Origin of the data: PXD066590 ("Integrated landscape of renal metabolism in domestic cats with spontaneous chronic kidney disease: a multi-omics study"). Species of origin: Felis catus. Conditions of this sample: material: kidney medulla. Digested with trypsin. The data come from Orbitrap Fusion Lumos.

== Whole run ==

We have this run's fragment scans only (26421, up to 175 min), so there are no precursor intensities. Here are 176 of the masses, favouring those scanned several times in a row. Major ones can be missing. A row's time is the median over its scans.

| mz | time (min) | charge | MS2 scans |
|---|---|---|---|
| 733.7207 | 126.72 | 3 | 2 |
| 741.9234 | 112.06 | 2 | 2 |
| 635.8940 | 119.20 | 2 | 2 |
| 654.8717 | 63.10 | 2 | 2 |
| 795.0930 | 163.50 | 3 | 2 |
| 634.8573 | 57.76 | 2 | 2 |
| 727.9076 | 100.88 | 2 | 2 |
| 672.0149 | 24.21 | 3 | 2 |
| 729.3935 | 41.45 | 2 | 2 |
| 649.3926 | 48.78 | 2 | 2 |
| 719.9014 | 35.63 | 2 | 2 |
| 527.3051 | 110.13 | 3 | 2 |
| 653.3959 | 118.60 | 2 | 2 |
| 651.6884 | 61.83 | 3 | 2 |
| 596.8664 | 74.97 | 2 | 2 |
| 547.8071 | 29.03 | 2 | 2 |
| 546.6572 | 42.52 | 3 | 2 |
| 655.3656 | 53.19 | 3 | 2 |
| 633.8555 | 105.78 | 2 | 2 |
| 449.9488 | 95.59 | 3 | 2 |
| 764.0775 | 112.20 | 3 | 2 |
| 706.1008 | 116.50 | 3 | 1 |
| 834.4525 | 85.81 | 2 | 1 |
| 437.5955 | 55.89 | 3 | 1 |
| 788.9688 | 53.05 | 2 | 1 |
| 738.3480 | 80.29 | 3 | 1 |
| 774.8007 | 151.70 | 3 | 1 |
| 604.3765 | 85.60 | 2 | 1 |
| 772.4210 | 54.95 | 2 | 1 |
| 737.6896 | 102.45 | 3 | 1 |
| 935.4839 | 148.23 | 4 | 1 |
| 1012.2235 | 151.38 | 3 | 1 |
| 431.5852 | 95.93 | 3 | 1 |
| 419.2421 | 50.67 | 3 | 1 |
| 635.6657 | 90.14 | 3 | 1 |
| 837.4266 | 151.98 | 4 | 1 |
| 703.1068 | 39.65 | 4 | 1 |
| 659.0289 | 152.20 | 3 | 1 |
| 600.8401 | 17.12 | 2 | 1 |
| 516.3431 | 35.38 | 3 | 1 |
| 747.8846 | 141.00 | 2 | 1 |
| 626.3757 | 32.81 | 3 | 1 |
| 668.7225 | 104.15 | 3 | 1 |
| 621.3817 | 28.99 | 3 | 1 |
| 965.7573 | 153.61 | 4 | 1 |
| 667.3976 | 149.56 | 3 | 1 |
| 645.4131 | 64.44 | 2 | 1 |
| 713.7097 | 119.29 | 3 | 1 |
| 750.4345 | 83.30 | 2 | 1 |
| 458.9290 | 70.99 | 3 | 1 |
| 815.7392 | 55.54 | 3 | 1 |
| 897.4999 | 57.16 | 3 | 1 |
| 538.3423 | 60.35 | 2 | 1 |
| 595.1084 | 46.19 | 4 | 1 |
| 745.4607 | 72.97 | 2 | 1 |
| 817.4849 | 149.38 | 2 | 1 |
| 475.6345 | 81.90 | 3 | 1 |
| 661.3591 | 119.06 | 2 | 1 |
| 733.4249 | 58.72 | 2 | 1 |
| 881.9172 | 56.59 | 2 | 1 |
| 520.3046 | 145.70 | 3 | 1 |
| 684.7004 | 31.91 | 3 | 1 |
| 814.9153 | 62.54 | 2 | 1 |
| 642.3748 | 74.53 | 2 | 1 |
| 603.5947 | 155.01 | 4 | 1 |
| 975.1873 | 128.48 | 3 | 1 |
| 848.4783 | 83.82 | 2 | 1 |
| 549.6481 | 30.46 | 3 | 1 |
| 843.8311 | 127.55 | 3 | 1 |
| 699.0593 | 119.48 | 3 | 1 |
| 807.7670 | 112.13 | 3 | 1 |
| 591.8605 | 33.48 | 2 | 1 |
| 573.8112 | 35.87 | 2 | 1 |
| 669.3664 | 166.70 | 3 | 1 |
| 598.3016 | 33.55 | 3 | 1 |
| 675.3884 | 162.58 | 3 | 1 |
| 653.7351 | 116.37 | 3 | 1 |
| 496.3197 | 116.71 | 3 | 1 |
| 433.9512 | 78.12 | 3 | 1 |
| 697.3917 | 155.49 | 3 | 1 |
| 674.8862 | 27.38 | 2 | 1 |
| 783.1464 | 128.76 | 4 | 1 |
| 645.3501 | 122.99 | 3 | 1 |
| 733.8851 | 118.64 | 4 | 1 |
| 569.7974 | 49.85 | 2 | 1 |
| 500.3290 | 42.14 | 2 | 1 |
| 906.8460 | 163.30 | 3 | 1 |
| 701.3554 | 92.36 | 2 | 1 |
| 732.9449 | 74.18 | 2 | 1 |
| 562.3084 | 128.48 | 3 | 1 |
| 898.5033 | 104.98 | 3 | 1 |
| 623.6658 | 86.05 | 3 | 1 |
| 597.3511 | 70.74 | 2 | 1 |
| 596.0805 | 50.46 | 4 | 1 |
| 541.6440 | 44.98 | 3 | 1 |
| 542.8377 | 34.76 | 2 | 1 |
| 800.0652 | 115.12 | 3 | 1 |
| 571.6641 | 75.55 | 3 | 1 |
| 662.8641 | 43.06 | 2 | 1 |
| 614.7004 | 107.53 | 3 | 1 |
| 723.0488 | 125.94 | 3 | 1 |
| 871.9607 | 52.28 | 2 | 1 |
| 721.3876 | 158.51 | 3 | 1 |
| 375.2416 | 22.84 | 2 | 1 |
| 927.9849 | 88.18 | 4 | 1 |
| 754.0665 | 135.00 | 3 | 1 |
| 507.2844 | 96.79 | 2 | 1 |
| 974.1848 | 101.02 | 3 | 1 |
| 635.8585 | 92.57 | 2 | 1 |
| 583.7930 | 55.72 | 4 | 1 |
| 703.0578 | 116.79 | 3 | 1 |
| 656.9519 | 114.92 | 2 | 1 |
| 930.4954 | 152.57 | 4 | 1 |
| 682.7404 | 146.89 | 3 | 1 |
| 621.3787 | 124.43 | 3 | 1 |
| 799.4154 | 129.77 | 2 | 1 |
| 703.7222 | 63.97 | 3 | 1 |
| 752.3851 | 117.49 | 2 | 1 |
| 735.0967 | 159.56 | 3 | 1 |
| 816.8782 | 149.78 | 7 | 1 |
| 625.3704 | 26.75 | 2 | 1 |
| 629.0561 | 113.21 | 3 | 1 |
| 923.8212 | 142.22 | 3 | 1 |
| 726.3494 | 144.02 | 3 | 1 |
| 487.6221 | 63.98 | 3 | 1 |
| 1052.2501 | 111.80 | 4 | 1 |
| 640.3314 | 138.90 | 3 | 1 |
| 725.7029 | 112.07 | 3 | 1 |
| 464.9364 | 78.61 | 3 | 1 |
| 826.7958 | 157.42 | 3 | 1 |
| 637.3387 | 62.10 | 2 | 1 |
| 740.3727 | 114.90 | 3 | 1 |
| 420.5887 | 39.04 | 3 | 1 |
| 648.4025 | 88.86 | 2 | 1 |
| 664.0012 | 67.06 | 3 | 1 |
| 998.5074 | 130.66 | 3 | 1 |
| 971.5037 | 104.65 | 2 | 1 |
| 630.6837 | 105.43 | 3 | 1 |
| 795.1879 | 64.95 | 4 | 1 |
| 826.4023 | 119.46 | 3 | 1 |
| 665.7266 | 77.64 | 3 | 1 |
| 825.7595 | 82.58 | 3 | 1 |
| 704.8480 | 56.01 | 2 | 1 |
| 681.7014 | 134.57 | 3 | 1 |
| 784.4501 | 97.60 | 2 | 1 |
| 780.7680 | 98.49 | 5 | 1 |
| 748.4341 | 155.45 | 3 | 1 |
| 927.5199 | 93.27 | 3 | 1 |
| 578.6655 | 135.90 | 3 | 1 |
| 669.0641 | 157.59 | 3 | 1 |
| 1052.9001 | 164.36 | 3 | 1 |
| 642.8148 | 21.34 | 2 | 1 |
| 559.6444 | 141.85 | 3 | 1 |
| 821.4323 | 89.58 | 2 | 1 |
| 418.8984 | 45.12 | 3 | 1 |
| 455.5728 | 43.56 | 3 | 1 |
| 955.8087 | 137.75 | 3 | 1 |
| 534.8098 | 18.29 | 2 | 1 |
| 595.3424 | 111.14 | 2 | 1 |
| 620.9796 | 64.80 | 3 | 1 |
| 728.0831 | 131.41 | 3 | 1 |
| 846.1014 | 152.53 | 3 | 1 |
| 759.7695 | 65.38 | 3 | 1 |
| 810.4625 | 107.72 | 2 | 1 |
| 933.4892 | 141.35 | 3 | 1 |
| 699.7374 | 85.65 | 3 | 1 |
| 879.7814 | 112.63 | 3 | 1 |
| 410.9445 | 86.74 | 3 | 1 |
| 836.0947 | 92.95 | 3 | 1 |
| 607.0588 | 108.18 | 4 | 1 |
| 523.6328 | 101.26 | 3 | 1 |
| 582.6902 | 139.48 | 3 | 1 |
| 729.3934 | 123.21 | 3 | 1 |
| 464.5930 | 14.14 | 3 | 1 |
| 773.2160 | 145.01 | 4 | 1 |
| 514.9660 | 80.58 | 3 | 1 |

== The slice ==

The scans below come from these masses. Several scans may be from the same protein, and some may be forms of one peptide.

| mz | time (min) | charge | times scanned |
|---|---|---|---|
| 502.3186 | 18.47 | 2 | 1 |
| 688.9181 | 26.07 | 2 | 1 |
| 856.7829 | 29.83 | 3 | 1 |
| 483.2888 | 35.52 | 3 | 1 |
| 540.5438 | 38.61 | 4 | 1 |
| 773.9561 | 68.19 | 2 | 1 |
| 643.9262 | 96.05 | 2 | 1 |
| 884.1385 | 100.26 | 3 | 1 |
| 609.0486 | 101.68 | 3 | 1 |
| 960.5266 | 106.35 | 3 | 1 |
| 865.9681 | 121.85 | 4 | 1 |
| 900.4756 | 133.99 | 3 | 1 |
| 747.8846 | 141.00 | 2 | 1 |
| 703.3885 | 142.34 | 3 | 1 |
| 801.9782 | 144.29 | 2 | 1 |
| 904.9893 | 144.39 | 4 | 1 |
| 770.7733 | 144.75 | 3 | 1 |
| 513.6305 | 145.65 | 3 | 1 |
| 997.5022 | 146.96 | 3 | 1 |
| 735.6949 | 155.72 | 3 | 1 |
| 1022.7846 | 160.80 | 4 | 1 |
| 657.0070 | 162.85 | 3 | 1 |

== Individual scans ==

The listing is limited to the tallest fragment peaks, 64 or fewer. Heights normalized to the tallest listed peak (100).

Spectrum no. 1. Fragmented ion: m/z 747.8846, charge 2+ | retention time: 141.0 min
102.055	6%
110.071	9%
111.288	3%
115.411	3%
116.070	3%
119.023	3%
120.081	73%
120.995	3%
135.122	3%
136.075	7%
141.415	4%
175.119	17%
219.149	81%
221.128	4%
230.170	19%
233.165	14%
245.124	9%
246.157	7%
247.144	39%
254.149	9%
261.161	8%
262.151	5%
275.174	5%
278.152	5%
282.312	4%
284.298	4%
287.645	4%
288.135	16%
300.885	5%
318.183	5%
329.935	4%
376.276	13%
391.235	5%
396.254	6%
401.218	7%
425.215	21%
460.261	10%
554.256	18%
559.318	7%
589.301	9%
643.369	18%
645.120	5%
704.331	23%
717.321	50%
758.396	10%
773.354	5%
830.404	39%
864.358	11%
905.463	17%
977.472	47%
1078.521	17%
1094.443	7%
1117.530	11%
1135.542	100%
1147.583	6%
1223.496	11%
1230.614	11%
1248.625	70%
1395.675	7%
Top hit: not identified

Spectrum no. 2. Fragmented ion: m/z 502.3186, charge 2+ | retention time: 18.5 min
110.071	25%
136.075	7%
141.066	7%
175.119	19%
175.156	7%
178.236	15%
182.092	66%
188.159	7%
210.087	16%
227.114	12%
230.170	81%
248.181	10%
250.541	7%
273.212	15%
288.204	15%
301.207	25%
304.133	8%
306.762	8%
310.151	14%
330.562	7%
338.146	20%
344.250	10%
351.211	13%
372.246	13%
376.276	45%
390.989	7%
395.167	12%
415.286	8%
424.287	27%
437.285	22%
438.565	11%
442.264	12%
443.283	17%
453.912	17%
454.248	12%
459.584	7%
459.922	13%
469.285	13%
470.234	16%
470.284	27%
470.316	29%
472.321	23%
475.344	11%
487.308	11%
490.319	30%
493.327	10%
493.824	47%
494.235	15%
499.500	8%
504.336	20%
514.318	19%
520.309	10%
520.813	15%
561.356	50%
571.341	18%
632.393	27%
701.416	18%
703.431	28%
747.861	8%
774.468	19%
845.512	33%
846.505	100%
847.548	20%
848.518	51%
Top hit: (+229.16)-AAAAGGK(+229.16) (very strong, 98%)
Source protein: H15 domain-containing protein (H1-10, A0ABI7WWL9)
Fragment annotation: tag ion at 230.170, a1 at 273.212, b1 at 301.207, a2 at 344.250, b2 at 372.246, y1 at 376.276, a3 at 415.286, b3 at 443.283, y3 at 490.319, b4 at 514.318, y4 at 561.356, b5 at 571.341, y5 at 632.393, y6 at 703.431

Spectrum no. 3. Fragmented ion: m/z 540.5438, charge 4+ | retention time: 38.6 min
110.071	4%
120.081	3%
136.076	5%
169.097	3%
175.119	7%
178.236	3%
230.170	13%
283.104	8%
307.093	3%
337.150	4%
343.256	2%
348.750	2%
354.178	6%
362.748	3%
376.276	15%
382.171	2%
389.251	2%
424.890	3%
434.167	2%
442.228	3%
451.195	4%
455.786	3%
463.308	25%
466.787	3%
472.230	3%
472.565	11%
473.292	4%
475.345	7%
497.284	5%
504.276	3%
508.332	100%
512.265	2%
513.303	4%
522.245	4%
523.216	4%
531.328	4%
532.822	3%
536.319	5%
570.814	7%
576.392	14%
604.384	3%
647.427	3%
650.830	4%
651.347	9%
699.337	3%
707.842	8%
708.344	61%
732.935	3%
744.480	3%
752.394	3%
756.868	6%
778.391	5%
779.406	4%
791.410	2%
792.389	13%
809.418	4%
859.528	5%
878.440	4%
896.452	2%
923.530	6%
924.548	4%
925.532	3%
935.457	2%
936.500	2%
Top hit: (+229.16)-K(+229.16)HWDDC(+57.02)DPALSK(+229.16) (very strong, 99%)
Source protein: Histidine-rich glycoprotein (HRG, A0ABI7ZG80)
Fragment annotation: imm. H at 110.071, tag ion at 230.170, b2++ at 362.748, y1 at 376.276, b3++ at 455.786, y2 at 463.308, b7+++ at 472.565, b4++ at 513.303, b5++ at 570.814, y3 at 576.392, y4 at 647.427, b6++ at 650.830, b7-H2O++ at 699.337, b7++ at 708.344, y5 at 744.480, b8++ at 756.868, b9++ at 792.389

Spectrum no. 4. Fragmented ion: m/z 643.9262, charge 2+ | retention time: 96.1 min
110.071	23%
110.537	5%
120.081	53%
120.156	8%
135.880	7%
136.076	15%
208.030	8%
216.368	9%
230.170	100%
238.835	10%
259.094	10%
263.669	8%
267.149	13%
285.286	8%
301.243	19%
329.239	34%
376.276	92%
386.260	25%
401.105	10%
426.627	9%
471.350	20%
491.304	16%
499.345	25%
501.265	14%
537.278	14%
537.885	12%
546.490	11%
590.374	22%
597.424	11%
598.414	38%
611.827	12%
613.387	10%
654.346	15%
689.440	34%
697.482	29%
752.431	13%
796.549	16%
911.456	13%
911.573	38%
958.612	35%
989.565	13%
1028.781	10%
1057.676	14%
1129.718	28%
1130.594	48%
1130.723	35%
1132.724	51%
Top hit: (+229.16)-VGLVVVDK(+229.16) (very strong, 99%)
Source protein: Complement C3 (C3, A0ABI8ASK7)
Fragment annotation: tag ion at 230.170, a1 at 301.243, b1 at 329.239, y1 at 376.276, b2 at 386.260, a3 at 471.350, y2 at 491.304, b3 at 499.345, y3 at 590.374, b4 at 598.414, y4 at 689.440, b5 at 697.482, b6 at 796.549, b7 at 911.573, y7 at 958.612

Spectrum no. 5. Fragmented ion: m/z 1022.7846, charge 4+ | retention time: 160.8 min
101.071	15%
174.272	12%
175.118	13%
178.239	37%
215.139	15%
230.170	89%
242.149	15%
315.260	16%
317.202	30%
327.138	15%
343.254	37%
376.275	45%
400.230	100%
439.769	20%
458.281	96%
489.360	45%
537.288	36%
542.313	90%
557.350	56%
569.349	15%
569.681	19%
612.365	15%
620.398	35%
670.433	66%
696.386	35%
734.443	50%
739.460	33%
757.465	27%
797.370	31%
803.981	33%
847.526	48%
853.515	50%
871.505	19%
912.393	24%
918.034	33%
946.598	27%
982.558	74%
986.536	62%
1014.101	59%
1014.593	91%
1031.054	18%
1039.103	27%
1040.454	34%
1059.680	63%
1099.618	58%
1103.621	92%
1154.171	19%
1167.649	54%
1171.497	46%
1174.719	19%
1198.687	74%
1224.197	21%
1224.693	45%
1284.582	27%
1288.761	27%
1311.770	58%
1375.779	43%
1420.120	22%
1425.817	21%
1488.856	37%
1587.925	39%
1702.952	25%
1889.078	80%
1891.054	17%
Top hit: (+229.16)-SPGAPGPLTLK(+229.16)EVEELEQLTQQLMQDMEHPQR (very strong, 99%)
Source protein: Zyxin (ZYX, A0ABI7YCF8)
Fragment annotation: imm. Q at 101.071, y1 at 175.118, tag ion at 230.170, b1 at 317.202, y3 at 400.230, y4 at 537.288, b4 at 542.313, b6 at 696.386, b11++ at 739.460, y6 at 797.370, b12++ at 803.981, b13++ at 853.515, y7 at 912.393, b14++ at 918.034, b15++ at 982.558, b16++ at 1039.103, y8 at 1040.454, b17++ at 1103.621, b18++ at 1167.649, y9 at 1171.497, b19++ at 1224.197, b19++ 13C at 1224.693, y10 at 1284.582

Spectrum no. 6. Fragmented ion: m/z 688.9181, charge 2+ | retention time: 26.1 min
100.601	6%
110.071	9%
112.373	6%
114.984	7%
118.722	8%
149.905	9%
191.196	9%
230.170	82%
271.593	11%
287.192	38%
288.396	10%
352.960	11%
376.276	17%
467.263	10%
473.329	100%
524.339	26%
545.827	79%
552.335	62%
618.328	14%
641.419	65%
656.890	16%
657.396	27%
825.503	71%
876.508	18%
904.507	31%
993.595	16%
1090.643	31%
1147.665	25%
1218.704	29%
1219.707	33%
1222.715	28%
Top hit: (+229.16)-GPPAPSPAPK(+229.16) (very strong, 99%)
Source protein: Zyxin (ZYX, A0ABI7YCF8)
Fragment annotation: tag ion at 230.170, b1 at 287.192, y1 at 376.276, y2 at 473.329, a4 at 524.339, y9++ at 545.827, b4 at 552.335, y4 at 641.419, y6 at 825.503, b8 at 904.507, y8 at 993.595, y9 at 1090.643

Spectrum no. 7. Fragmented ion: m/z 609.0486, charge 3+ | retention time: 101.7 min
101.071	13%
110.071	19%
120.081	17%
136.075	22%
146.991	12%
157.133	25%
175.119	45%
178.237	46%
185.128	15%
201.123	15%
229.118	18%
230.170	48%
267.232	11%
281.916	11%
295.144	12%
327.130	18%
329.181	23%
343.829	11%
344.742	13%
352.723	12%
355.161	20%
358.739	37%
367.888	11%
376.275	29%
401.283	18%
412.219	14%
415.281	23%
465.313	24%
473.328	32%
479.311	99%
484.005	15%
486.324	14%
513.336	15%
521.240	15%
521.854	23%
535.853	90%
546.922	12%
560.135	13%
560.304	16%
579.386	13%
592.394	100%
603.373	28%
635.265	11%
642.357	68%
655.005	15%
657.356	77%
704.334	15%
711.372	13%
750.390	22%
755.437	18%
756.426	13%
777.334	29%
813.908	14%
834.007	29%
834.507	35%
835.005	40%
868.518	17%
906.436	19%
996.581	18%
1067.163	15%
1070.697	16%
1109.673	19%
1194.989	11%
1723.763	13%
Top hit: (+229.16)-K(+229.16)ELQLIPEQLR (very strong, 99%)
Source protein: Nucleoporin 88 (NUP88, A0ABI7YIK0)
Fragment annotation: imm. Q at 101.071, y1 at 175.119, tag ion at 230.170, PEQ internal at 355.161, b2++ at 358.739, b3++ at 415.281, b4++ at 479.311, b5++ at 535.853, b6++ at 592.394, parent-NH3+++ at 603.373, y5 at 642.357, y6 at 755.437, y7 at 868.518, y8 at 996.581, b5 at 1070.697, y9 at 1109.673

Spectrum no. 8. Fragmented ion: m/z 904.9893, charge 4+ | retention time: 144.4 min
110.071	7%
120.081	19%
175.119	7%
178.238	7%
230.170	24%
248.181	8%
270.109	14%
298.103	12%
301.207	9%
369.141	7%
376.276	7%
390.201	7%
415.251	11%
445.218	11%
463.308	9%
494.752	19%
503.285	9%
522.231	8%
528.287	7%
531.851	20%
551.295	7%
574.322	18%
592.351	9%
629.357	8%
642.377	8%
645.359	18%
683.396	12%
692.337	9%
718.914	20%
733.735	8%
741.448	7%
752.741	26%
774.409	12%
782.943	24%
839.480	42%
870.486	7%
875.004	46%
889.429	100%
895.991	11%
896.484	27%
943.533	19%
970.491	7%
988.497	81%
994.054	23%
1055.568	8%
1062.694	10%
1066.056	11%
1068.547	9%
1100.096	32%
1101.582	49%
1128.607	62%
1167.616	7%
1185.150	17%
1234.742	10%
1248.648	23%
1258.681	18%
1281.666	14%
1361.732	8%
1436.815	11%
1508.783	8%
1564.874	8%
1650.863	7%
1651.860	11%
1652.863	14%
Top hit: (+229.16)-C(+57.02)LAAEDVIFIGPDTHAIQAMGDK(+229.16)IESK(+229.16) (very strong, 99%)
Source protein: Propionyl-CoA carboxylase alpha chain, mitochondrial (PCCA, A0ABI7WMA6)
Fragment annotation: imm. H at 110.071, imm. F at 120.081, tag ion at 230.170, GPD internal at 270.109, y1 at 376.276, b1 at 390.201, y2 at 463.308, b2 at 503.285, PDTHA internal at 522.231, y5++ at 531.851, b3 at 574.322, y3 at 592.351, y13+++ at 629.357, b4 at 645.359, y8++ at 683.396, y9++ at 718.914, y16+++ at 733.735, y17+++ at 752.741, b5 at 774.409, y10++ at 782.943, y11++ at 839.480, y12++ at 875.004, b6 at 889.429, y13++ at 943.533, b16++ at 970.491, b7 at 988.497, y14++ at 994.054, y5 at 1062.694, y16++ at 1100.096, b8 at 1101.582, y17++ at 1128.607, y18++ at 1185.150, y7 at 1234.742, b9 at 1248.648, y19++ at 1258.681, b10 at 1361.732, y9 at 1436.815, y10 at 1564.874

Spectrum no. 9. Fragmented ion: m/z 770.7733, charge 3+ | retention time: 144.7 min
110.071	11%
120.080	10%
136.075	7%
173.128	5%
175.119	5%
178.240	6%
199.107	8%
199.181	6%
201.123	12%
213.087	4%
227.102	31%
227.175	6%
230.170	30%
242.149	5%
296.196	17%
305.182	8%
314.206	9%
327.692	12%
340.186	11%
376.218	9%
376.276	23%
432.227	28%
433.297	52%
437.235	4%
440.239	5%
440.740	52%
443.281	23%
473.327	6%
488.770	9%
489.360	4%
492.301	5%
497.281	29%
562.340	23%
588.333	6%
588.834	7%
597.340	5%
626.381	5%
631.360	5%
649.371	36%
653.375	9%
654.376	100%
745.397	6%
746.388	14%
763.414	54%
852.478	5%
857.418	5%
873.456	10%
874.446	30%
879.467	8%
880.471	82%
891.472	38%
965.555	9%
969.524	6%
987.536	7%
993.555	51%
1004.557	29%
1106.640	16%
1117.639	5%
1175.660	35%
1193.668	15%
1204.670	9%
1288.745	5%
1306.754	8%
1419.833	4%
Top hit: (+229.16)-VNPNPELLSLLQNSEGK(+229.16) (very strong, 99%)
Source protein: PDZ domain-containing protein (SYNPO2, A0ABI7XM53)
Fragment annotation: LS-CO internal at 173.128, PE-CO internal at 199.107, LL-CO internal at 199.181, LS internal at 201.123, PE internal at 227.102, LL internal at 227.175, tag ion at 230.170, LQ internal at 242.149, LLS-H2O internal at 296.196, LLS internal at 314.206, PEL internal at 340.186, y1 at 376.276, y2 at 433.297, y6-H2O++ at 437.235, b2 at 443.281, y3 at 562.340, a4 at 626.381, y4-H2O at 631.360, y4 at 649.371, b4 at 654.376, y5-H2O at 745.397, y5-NH3 at 746.388, y5 at 763.414, a6 at 852.478, y6-H2O at 873.456, y6-NH3 at 874.446, b6 at 880.471, y6 at 891.472, a7 at 965.555, y7-NH3 at 987.536, b7 at 993.555, y7 at 1004.557, b8 at 1106.640, y8 at 1117.639, b9-H2O at 1175.660, b9 at 1193.668, y9 at 1204.670, b10-H2O at 1288.745, b10 at 1306.754, b11 at 1419.833

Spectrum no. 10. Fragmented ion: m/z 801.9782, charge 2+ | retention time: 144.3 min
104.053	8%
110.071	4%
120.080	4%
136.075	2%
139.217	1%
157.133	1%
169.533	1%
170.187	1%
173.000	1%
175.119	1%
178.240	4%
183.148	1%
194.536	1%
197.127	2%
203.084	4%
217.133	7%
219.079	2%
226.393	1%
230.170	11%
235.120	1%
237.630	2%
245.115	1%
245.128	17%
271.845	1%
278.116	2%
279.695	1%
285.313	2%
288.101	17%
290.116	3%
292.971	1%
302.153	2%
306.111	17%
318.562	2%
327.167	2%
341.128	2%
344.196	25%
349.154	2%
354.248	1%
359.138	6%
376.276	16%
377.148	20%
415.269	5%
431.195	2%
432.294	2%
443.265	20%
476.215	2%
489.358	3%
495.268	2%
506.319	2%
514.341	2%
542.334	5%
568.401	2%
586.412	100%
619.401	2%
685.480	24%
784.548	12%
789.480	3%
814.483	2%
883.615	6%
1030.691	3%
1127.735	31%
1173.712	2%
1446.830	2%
Top hit: SSMAVPFVVVPLK(+229.16) (very strong, 99%)
Source protein: Complement C3 (C3, A0ABI8ASK7)
Fragment annotation: imm. M at 104.053, imm. F at 120.080, VP internal at 197.127, MA internal at 203.084, PF-CO internal at 217.133, SM internal at 219.079, tag ion at 230.170, PF internal at 245.128, a3 at 278.116, b3-H2O at 288.101, SMA internal at 290.116, MAV internal at 302.153, b3 at 306.111, VPF internal at 344.196, a4 at 349.154, b4-H2O at 359.138, y1 at 376.276, b4 at 377.148, VPFV internal at 443.265, b5 at 476.215, y2 at 489.358, PFVVV internal at 542.334, y3-H2O at 568.401, y3 at 586.412, y4 at 685.480, y5 at 784.548, y6 at 883.615, y7 at 1030.691, y8 at 1127.735

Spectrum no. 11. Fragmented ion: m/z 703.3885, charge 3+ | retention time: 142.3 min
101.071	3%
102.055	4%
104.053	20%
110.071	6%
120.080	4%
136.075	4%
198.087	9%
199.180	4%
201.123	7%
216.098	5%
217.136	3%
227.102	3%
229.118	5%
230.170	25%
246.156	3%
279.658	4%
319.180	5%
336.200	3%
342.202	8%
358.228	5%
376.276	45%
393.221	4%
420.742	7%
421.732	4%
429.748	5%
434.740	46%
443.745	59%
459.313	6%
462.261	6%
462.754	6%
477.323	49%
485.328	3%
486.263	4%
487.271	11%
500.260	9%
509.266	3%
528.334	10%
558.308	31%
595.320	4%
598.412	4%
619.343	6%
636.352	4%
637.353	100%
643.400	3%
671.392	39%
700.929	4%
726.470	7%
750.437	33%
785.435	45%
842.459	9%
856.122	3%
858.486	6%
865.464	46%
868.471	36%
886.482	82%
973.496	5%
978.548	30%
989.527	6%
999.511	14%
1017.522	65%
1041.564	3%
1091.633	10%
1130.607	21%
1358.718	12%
Top hit: (+229.16)-QEALNTMILDIC(+57.02)TK(+229.16) (very strong, 99%)
Source protein: a variant or close relative of Complement C3 (C3, A0ABI8ASK7)
Fragment annotation: imm. Q at 101.071, imm. E at 102.055, imm. M at 104.053, NT-H2O internal at 198.087, LD-CO internal at 201.123, NT internal at 216.098, LD internal at 229.118, tag ion at 230.170, y3++ at 319.180, ILD internal at 342.202, b1 at 358.228, y1 at 376.276, y2-H2O at 459.313, y2 at 477.323, b2 at 487.271, b3 at 558.308, y3-H2O at 619.343, y3 at 637.353, a4 at 643.400, b4 at 671.392, y4 at 750.437, b5 at 785.435, a6 at 858.486, y5 at 865.464, b6-H2O at 868.471, b6 at 886.482, y6 at 978.548, a7 at 989.527, b7-H2O at 999.511, b7 at 1017.522, y7 at 1091.633, b8 at 1130.607, b10 at 1358.718

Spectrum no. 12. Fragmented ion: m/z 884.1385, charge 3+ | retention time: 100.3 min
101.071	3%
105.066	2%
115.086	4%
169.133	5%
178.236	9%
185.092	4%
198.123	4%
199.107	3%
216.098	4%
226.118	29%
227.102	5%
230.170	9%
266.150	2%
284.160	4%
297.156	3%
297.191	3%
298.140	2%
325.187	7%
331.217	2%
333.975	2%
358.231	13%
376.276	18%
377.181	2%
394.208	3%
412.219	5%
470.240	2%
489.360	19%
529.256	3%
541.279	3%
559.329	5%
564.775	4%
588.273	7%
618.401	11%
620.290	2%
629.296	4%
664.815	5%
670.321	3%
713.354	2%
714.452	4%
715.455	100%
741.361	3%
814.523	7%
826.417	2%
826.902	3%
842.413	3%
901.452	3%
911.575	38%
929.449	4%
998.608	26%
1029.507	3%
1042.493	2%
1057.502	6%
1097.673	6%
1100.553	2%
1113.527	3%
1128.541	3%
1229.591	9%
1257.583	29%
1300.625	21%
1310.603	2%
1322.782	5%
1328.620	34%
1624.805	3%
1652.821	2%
Top hit: SQTDRPPFQAEAPQVSPVPELK(+229.16) (very strong, 99%)
Source protein: Histidine-rich glycoprotein (HRG, A0ABI7ZG80)
Fragment annotation: imm. Q at 101.071, SP internal at 185.092, PQ-CO internal at 198.123, PE-CO internal at 199.107, b2 at 216.098, PQ internal at 226.118, PE internal at 227.102, tag ion at 230.170, VSP-H2O internal at 266.150, VSP internal at 284.160, APQ internal at 297.156, EAP internal at 298.140, PQV internal at 325.187, y4++ at 358.231, y1 at 376.276, PQVS internal at 412.219, PPFQ internal at 470.240, y2 at 489.360, b9++ at 529.256, PPFQA internal at 541.279, b10++ at 564.775, b5 at 588.273, y3 at 618.401, b11-H2O++ at 620.290, b11++ at 629.296, b12++ at 664.815, PPFQAE internal at 670.321, y4 at 715.455, y5 at 814.523, b15++ at 826.902, a8 at 901.452, y6 at 911.575, b8 at 929.449, y7 at 998.608, a9 at 1029.507, b9 at 1057.502, y8 at 1097.673, a10 at 1100.553, b10 at 1128.541, a11 at 1229.591, b11 at 1257.583, a12 at 1300.625, b12-H2O at 1310.603, y10 at 1322.782, b12 at 1328.620

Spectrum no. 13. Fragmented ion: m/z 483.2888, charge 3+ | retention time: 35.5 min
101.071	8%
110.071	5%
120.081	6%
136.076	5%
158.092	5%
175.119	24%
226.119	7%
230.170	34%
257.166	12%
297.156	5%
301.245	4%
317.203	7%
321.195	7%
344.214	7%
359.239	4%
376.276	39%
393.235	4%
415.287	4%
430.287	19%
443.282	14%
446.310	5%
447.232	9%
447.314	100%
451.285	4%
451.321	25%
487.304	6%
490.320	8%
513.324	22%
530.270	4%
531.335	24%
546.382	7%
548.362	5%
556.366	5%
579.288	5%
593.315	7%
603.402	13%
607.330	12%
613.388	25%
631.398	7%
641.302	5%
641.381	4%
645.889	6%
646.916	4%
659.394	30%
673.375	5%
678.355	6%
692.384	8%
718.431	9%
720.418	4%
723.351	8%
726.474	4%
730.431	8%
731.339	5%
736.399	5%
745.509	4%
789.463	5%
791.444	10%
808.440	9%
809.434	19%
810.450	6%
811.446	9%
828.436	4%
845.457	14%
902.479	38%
Top hit: (+229.16)-SLTQADGVAK(+229.16) (very strong, 99%)
Source protein: Complement C3 (C3, A0ABI8ASK7)
Fragment annotation: imm. Q at 101.071, tag ion at 230.170, b1 at 317.203, y1 at 376.276, b2 at 430.287, y2 at 447.314, b3-H2O at 513.324, b3 at 531.335, y3 at 546.382, y4 at 603.402, a4 at 631.398, b4-H2O at 641.381, b4 at 659.394, y5 at 718.431, b5 at 730.431, y6 at 789.463, b6-NH3 at 828.436, b6 at 845.457, b7 at 902.479

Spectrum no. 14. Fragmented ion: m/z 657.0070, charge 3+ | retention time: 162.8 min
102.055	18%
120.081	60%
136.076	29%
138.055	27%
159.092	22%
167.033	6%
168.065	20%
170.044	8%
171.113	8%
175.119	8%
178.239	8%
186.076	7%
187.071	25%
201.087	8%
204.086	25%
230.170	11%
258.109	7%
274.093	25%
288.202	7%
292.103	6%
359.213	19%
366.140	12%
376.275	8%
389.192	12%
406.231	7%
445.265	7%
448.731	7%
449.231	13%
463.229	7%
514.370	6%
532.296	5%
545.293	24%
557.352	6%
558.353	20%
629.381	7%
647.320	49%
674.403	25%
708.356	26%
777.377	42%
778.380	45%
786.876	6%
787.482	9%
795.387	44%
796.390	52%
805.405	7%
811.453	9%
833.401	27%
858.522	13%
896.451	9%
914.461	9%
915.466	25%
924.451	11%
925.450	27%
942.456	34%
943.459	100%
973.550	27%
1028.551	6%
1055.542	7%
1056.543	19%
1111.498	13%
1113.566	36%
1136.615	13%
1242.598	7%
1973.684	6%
Top hit: (+229.16)-GSASDWYDALC(+57.02)ILLR (very strong, 99%)
Source protein: ubiquitinyl hydrolase 1 (USP9X, A0ABI7VT63)
Fragment annotation: imm. Y at 136.076, imm. W at 159.092, y1 at 175.119, tag ion at 230.170, y2 at 288.202, b3 at 445.265, y4 at 514.370, b4 at 532.296, b5 at 647.320, y5 at 674.403, y6 at 787.482, a6 at 805.405, b6 at 833.401, y7 at 858.522, y8 at 973.550, b8 at 1111.498, y9 at 1136.615

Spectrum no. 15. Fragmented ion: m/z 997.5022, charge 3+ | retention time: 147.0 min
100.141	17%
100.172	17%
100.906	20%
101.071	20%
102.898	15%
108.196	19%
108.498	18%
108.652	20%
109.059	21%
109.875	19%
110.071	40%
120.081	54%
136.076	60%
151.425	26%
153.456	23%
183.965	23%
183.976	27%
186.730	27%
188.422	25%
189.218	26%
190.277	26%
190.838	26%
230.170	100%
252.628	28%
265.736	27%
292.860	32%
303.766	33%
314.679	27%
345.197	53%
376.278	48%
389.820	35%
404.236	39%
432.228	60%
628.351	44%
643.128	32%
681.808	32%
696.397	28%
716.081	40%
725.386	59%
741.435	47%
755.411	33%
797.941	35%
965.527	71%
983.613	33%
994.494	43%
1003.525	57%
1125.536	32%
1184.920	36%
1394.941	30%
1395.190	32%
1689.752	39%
Top hit: (+229.16)-DSPVLFDFFEDTQPYRDQANK(+229.16) (strong, 90%)
Source protein: Histidine-rich glycoprotein (HRG, A0ABI7ZG80)
Fragment annotation: imm. Q at 101.071, imm. F at 120.081, imm. Y at 136.076, tag ion at 230.170, b1 at 345.197, y1 at 376.278, a2 at 404.236, b2 at 432.228, b4 at 628.351, y10++ at 725.386, b5 at 741.435, y14++ at 994.494, b7 at 1003.525, y16++ at 1125.536

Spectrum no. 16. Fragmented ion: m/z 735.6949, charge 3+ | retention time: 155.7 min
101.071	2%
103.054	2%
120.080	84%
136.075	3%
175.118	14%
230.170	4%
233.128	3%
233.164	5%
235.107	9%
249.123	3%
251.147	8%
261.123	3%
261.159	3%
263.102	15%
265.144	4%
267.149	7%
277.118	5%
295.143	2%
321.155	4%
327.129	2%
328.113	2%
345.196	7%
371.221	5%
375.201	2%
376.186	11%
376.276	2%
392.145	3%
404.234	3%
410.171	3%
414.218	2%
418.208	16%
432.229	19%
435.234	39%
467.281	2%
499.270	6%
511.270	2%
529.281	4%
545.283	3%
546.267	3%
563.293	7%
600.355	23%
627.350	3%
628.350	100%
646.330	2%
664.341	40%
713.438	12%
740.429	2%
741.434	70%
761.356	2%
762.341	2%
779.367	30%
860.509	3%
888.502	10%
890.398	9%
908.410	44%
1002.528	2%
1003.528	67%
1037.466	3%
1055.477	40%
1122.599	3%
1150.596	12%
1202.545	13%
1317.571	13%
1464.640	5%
Compared with scan 15, the neutral mass is about 785.42 Da lighter. Shared peaks include that scan's b1, b2, b4, b5 and b7.
Top hit: (+229.16)-DSPVLFDFFEDTQPYR (very strong, 99%)
Source protein: Histidine-rich glycoprotein (HRG, A0ABI7ZG80)
Fragment annotation: imm. Q at 101.071, imm. F at 120.080, imm. Y at 136.075, y1 at 175.118, tag ion at 230.170, PY-CO internal at 233.128, LF-CO internal at 233.164, FD-CO internal at 235.107, FE-CO internal at 249.123, PY internal at 261.123, LF internal at 261.159, FD internal at 263.102, FF-CO internal at 267.149, FE internal at 277.118, FF internal at 295.143, y2-NH3 at 321.155, b1 at 345.196, LFD internal at 376.186, FED internal at 392.145, a2 at 404.234, FDF internal at 410.171, b2-H2O at 414.218, y3-NH3 at 418.208, b2 at 432.229, y3 at 435.234, b3-H2O at 511.270, b3 at 529.281, y4-H2O at 545.283, y4-NH3 at 546.267, y4 at 563.293, a4 at 600.355, b4 at 628.350, y5-H2O at 646.330, y5 at 664.341, a5 at 713.438, b5 at 741.434, y6-H2O at 761.356, y6-NH3 at 762.341, y6 at 779.367, a6 at 860.509, b6 at 888.502, y7-H2O at 890.398, y7 at 908.410, b7 at 1003.528, y8-H2O at 1037.466, y8 at 1055.477, a8 at 1122.599, b8 at 1150.596, y9 at 1202.545, y10 at 1317.571, y11 at 1464.640

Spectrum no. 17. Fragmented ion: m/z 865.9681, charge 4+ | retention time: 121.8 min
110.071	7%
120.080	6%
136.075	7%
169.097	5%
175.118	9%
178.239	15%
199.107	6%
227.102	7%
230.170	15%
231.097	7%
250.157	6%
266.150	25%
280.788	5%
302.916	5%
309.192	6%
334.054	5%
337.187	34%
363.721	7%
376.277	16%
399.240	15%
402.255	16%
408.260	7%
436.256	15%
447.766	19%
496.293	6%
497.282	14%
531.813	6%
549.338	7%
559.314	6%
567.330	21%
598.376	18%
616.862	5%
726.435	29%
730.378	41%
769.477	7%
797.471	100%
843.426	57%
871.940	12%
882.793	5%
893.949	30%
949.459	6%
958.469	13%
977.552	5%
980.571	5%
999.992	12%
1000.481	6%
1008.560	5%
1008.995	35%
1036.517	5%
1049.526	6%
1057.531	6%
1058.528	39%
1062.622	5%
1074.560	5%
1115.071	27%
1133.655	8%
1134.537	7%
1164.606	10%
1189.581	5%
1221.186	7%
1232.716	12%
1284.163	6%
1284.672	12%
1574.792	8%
Top hit: (+229.16)-TAPVQAPPAAVIVTETPEPAMTSGVYRPPGAR (very strong, 99%)
Source protein: CDV3 homolog (CDV3, A0ABI8A2U5)
Fragment annotation: imm. Y at 136.075, AP internal at 169.097, y1 at 175.118, TP internal at 199.107, PE internal at 227.102, tag ion at 230.170, TE internal at 231.097, APP internal at 266.150, APPA internal at 337.187, b2 at 402.255, PPAAV internal at 436.256, y5 at 497.282, PPAAVI internal at 549.338, b4 at 598.376, b5 at 726.435, y14++ at 730.378, a6 at 769.477, b6 at 797.471, y16++ at 843.426, y17++ at 893.949, y18-H2O++ at 949.459, y18++ at 958.469, y19-H2O++ at 999.992, y19-NH3++ at 1000.481, y19++ at 1008.995, y20-H2O++ at 1049.526, y20++ at 1058.528, b9 at 1062.622, y21++ at 1115.071, b10 at 1133.655, y22++ at 1164.606, b11 at 1232.716, y25++ at 1284.163, y25++ 13C at 1284.672

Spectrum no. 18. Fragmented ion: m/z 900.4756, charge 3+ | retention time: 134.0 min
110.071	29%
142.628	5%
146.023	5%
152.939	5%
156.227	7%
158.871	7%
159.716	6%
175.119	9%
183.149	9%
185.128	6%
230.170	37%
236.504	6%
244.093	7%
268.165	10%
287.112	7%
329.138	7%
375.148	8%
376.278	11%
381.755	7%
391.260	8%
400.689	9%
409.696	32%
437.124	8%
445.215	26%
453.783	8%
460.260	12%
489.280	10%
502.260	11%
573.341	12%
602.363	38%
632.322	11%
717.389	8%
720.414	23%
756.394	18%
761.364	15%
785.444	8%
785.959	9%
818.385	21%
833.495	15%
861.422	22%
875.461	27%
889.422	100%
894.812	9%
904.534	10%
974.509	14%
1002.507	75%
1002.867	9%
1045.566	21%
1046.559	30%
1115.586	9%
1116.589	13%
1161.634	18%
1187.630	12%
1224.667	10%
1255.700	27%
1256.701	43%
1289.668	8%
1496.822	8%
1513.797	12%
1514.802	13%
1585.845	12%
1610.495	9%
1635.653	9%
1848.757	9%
Top hit: (+229.16)-GGSSGGEGALIAGGGSPLGLGTDIGGSIR (very strong, 99%)
Source protein: fatty acid amide hydrolase (FAAH, A0ABI8A8D0)
Fragment annotation: y1 at 175.119, tag ion at 230.170, GGE internal at 244.093, PLG internal at 268.165, y5 at 489.280, y6 at 602.363, b6 at 632.322, y7 at 717.389, b7 at 761.364, b8 at 818.385, a9 at 861.422, y9 at 875.461, b9 at 889.422, a10 at 974.509, b10 at 1002.507, y11 at 1045.566, b11 at 1115.586, b11 13C at 1116.589, y13 at 1255.700, y17 at 1513.797, y17 13C at 1514.802

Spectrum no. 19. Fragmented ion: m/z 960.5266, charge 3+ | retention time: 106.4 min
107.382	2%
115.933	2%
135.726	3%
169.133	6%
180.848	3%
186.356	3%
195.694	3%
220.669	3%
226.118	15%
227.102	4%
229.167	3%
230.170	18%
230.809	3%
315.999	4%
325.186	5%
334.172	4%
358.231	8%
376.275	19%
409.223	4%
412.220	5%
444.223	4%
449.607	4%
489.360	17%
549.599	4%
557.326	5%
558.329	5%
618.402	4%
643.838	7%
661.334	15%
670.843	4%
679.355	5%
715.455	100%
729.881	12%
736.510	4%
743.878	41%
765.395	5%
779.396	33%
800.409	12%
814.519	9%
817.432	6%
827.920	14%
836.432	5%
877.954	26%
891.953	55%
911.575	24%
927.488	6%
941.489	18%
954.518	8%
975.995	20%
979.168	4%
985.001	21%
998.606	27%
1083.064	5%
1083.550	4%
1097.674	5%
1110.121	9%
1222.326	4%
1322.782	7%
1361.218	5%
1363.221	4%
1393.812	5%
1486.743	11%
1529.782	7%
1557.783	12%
Compared with scan 12, this peptide measures about 229.16 Da heavier. Recurring here: scan 12's y3, y4, y4++, y5, y6, y7, y8 and y10. Moved by the same mass, divided by the ion's charge: scan 12's b5 to 817.432, b9++ to 643.838, b10++ to 679.355, b11 to 1486.743, b11++ to 743.878.
Top hit: (+229.16)-SQTDRPPFQAEAPQVSPVPELK(+229.16) (very strong, 99%)
Source protein: Histidine-rich glycoprotein (HRG, A0ABI7ZG80)
Fragment annotation: PQ internal at 226.118, PE internal at 227.102, tag ion at 230.170, PQV internal at 325.186, y4++ at 358.231, y1 at 376.275, b5++ at 409.223, PQVS internal at 412.220, PFQA internal at 444.223, y2 at 489.360, y3 at 618.402, b9++ at 643.838, b4 at 661.334, b10-NH3++ at 670.843, b10++ at 679.355, y4 at 715.455, b11++ at 743.878, b12++ at 779.396, b5-NH3 at 800.409, y5 at 814.519, b5 at 817.432, b13++ at 827.920, b14++ at 891.953, y6 at 911.575, b15++ at 941.489, parent-H2O+++ at 954.518, b16-H2O++ at 975.995, b16++ at 985.001, y7 at 998.606, b18++ at 1083.064, y8 at 1097.674, y18++ at 1110.121, y10 at 1322.782, y11 at 1393.812, b11 at 1486.743, a12 at 1529.782, b12 at 1557.783

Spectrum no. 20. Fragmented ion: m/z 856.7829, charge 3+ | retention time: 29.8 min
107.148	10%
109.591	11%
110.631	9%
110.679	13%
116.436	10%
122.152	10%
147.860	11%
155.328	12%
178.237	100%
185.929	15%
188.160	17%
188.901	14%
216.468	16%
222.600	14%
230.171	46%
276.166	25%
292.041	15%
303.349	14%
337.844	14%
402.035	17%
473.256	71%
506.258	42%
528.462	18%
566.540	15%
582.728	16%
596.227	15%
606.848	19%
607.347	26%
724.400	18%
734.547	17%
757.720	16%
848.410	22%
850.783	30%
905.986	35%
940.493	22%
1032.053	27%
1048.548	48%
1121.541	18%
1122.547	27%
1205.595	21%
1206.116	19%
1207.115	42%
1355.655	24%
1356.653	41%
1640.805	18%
Top hit: no confident match

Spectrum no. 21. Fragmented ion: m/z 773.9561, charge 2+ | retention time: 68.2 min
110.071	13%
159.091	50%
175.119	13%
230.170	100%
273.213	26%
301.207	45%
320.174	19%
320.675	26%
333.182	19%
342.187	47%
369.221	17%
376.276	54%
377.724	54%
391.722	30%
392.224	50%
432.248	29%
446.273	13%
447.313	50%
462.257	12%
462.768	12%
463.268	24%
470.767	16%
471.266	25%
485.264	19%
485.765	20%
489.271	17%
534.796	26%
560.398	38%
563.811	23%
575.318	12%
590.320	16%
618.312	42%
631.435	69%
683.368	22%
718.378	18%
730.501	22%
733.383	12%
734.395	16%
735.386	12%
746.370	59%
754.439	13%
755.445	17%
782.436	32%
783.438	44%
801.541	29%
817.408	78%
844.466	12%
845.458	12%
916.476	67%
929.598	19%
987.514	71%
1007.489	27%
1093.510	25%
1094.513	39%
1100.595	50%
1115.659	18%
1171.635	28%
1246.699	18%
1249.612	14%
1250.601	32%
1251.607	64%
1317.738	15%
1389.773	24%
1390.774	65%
Top hit: (+229.16)-AMGEQAVALAK(+229.16) (very strong, 99%)
Source protein: Propionyl-CoA carboxylase alpha chain, mitochondrial (PCCA, A0ABI7WMA6)
Fragment annotation: tag ion at 230.170, a1 at 273.213, b1 at 301.207, y1 at 376.276, b2 at 432.248, y2 at 447.313, b3 at 489.271, y3 at 560.398, a4 at 590.320, b4 at 618.312, y4 at 631.435, a5 at 718.378, y5 at 730.501, b5 at 746.370, y6 at 801.541, b6 at 817.408, b7 at 916.476, y7 at 929.598, b8 at 987.514, b9 at 1100.595, y9 at 1115.659, b10 at 1171.635, y10 at 1246.699
Likely interfering peptide: (+229.16)-GTHTGVWVGVSGSEASEALSR/3 at m/z 772.73, with y1 at 175.119, y4 at 446.273, y5 at 575.318, b5 at 683.368, y7 at 733.383, b6 at 782.436, y11 at 1093.510

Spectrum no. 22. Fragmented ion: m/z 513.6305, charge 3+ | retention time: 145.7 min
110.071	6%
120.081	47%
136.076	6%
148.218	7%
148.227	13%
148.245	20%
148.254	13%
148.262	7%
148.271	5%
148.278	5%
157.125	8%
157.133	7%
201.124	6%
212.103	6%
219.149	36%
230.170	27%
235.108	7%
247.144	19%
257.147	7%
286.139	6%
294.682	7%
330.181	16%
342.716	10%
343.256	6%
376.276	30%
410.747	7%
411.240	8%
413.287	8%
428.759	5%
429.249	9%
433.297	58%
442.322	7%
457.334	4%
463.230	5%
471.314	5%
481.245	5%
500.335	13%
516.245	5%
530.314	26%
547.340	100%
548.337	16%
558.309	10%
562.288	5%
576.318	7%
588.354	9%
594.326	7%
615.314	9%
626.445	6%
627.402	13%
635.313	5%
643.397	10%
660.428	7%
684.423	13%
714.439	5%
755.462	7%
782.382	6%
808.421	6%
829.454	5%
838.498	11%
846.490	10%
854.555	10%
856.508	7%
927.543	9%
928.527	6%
Top hit: FVFSLVDAINGK(+229.16) (very strong, 99%)
Source protein: Malate dehydrogenase, mitochondrial (MDH2, K0J107)
Fragment annotation: imm. F at 120.081, SL internal at 201.124, a2 at 219.149, tag ion at 230.170, FS internal at 235.108, b2 at 247.144, VDA internal at 286.139, y1 at 376.276, y2 at 433.297, b4-H2O at 463.230, b4 at 481.245, y3-NH3 at 530.314, y3 at 547.340, b5-H2O at 576.318, b5 at 594.326, y4-NH3 at 643.397, y4 at 660.428, y5-NH3 at 714.439, b7 at 808.421, y6-NH3 at 829.454, y6 at 846.490, y7-H2O at 927.543, y7-NH3 at 928.527

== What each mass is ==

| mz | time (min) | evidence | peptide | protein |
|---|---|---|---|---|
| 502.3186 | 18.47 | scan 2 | (+229.16)-AAAAGGK(+229.16) | H1-10 |
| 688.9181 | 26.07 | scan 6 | (+229.16)-GPPAPSPAPK(+229.16) | ZYX |
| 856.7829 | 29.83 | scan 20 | unassigned | - |
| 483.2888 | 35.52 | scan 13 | (+229.16)-SLTQADGVAK(+229.16) | Complement C3 (A0ABI8ASK7) |
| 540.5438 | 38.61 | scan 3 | (+229.16)-K(+229.16)HWDDC(+57.02)DPALSK(+229.16) | HRG |
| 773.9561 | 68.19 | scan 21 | (+229.16)-AMGEQAVALAK(+229.16) | PCCA |
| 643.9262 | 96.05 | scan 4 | (+229.16)-VGLVVVDK(+229.16) | Complement C3 (A0ABI8ASK7) |
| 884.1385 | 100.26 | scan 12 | SQTDRPPFQAEAPQVSPVPELK(+229.16) | HRG |
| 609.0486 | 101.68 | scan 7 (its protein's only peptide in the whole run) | (+229.16)-K(+229.16)ELQLIPEQLR | NUP88 (rests on one peptide) |
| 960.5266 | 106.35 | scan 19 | (+229.16)-SQTDRPPFQAEAPQVSPVPELK(+229.16) | HRG |
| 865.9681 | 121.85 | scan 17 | (+229.16)-TAPVQAPPAAVIVTETPEPAMTSGVYRPPGAR | CDV3 |
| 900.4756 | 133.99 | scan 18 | (+229.16)-GGSSGGEGALIAGGGSPLGLGTDIGGSIR | FAAH |
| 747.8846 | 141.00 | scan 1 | unassigned | - |
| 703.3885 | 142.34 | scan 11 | (+229.16)-QEALNTMILDIC(+57.02)TK(+229.16) | a variant or close relative of Complement C3 (A0ABI8ASK7) |
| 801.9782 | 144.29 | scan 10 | SSMAVPFVVVPLK(+229.16) | Complement C3 (A0ABI8ASK7) |
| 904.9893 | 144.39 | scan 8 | (+229.16)-C(+57.02)LAAEDVIFIGPDTHAIQAMGDK(+229.16)IESK(+229.16) | PCCA |
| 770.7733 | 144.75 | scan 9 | (+229.16)-VNPNPELLSLLQNSEGK(+229.16) | SYNPO2 |
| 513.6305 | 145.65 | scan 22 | FVFSLVDAINGK(+229.16) | MDH2 |
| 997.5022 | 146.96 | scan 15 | (+229.16)-DSPVLFDFFEDTQPYRDQANK(+229.16) | HRG |
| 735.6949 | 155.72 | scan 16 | (+229.16)-DSPVLFDFFEDTQPYR | HRG |
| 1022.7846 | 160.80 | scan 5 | (+229.16)-SPGAPGPLTLK(+229.16)EVEELEQLTQQLMQDMEHPQR | ZYX |
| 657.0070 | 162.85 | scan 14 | (+229.16)-GSASDWYDALC(+57.02)ILLR | USP9X |

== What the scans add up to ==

- Scans 3, 12, 15, 16 and 19: 4 peptides of Histidine-rich glycoprotein (HRG, A0ABI7ZG80). These scans cover residues 101-112, 156-176 and 322-343 of its 571 residues.
- Scans 4, 10, 11 and 13: 4 peptides of Complement C3 (C3, A0ABI8ASK7) or of its close relatives.
- Scans 5 and 6: 2 peptides of Zyxin (ZYX, A0ABI7YCF8). These scans cover residues 596-605 and 685-716 of its 913 residues.
- Scans 8 and 21: 2 peptides of Propionyl-CoA carboxylase alpha chain, mitochondrial (PCCA, A0ABI7WMA6). These scans cover residues 159-185 and 319-329 of its 734 residues.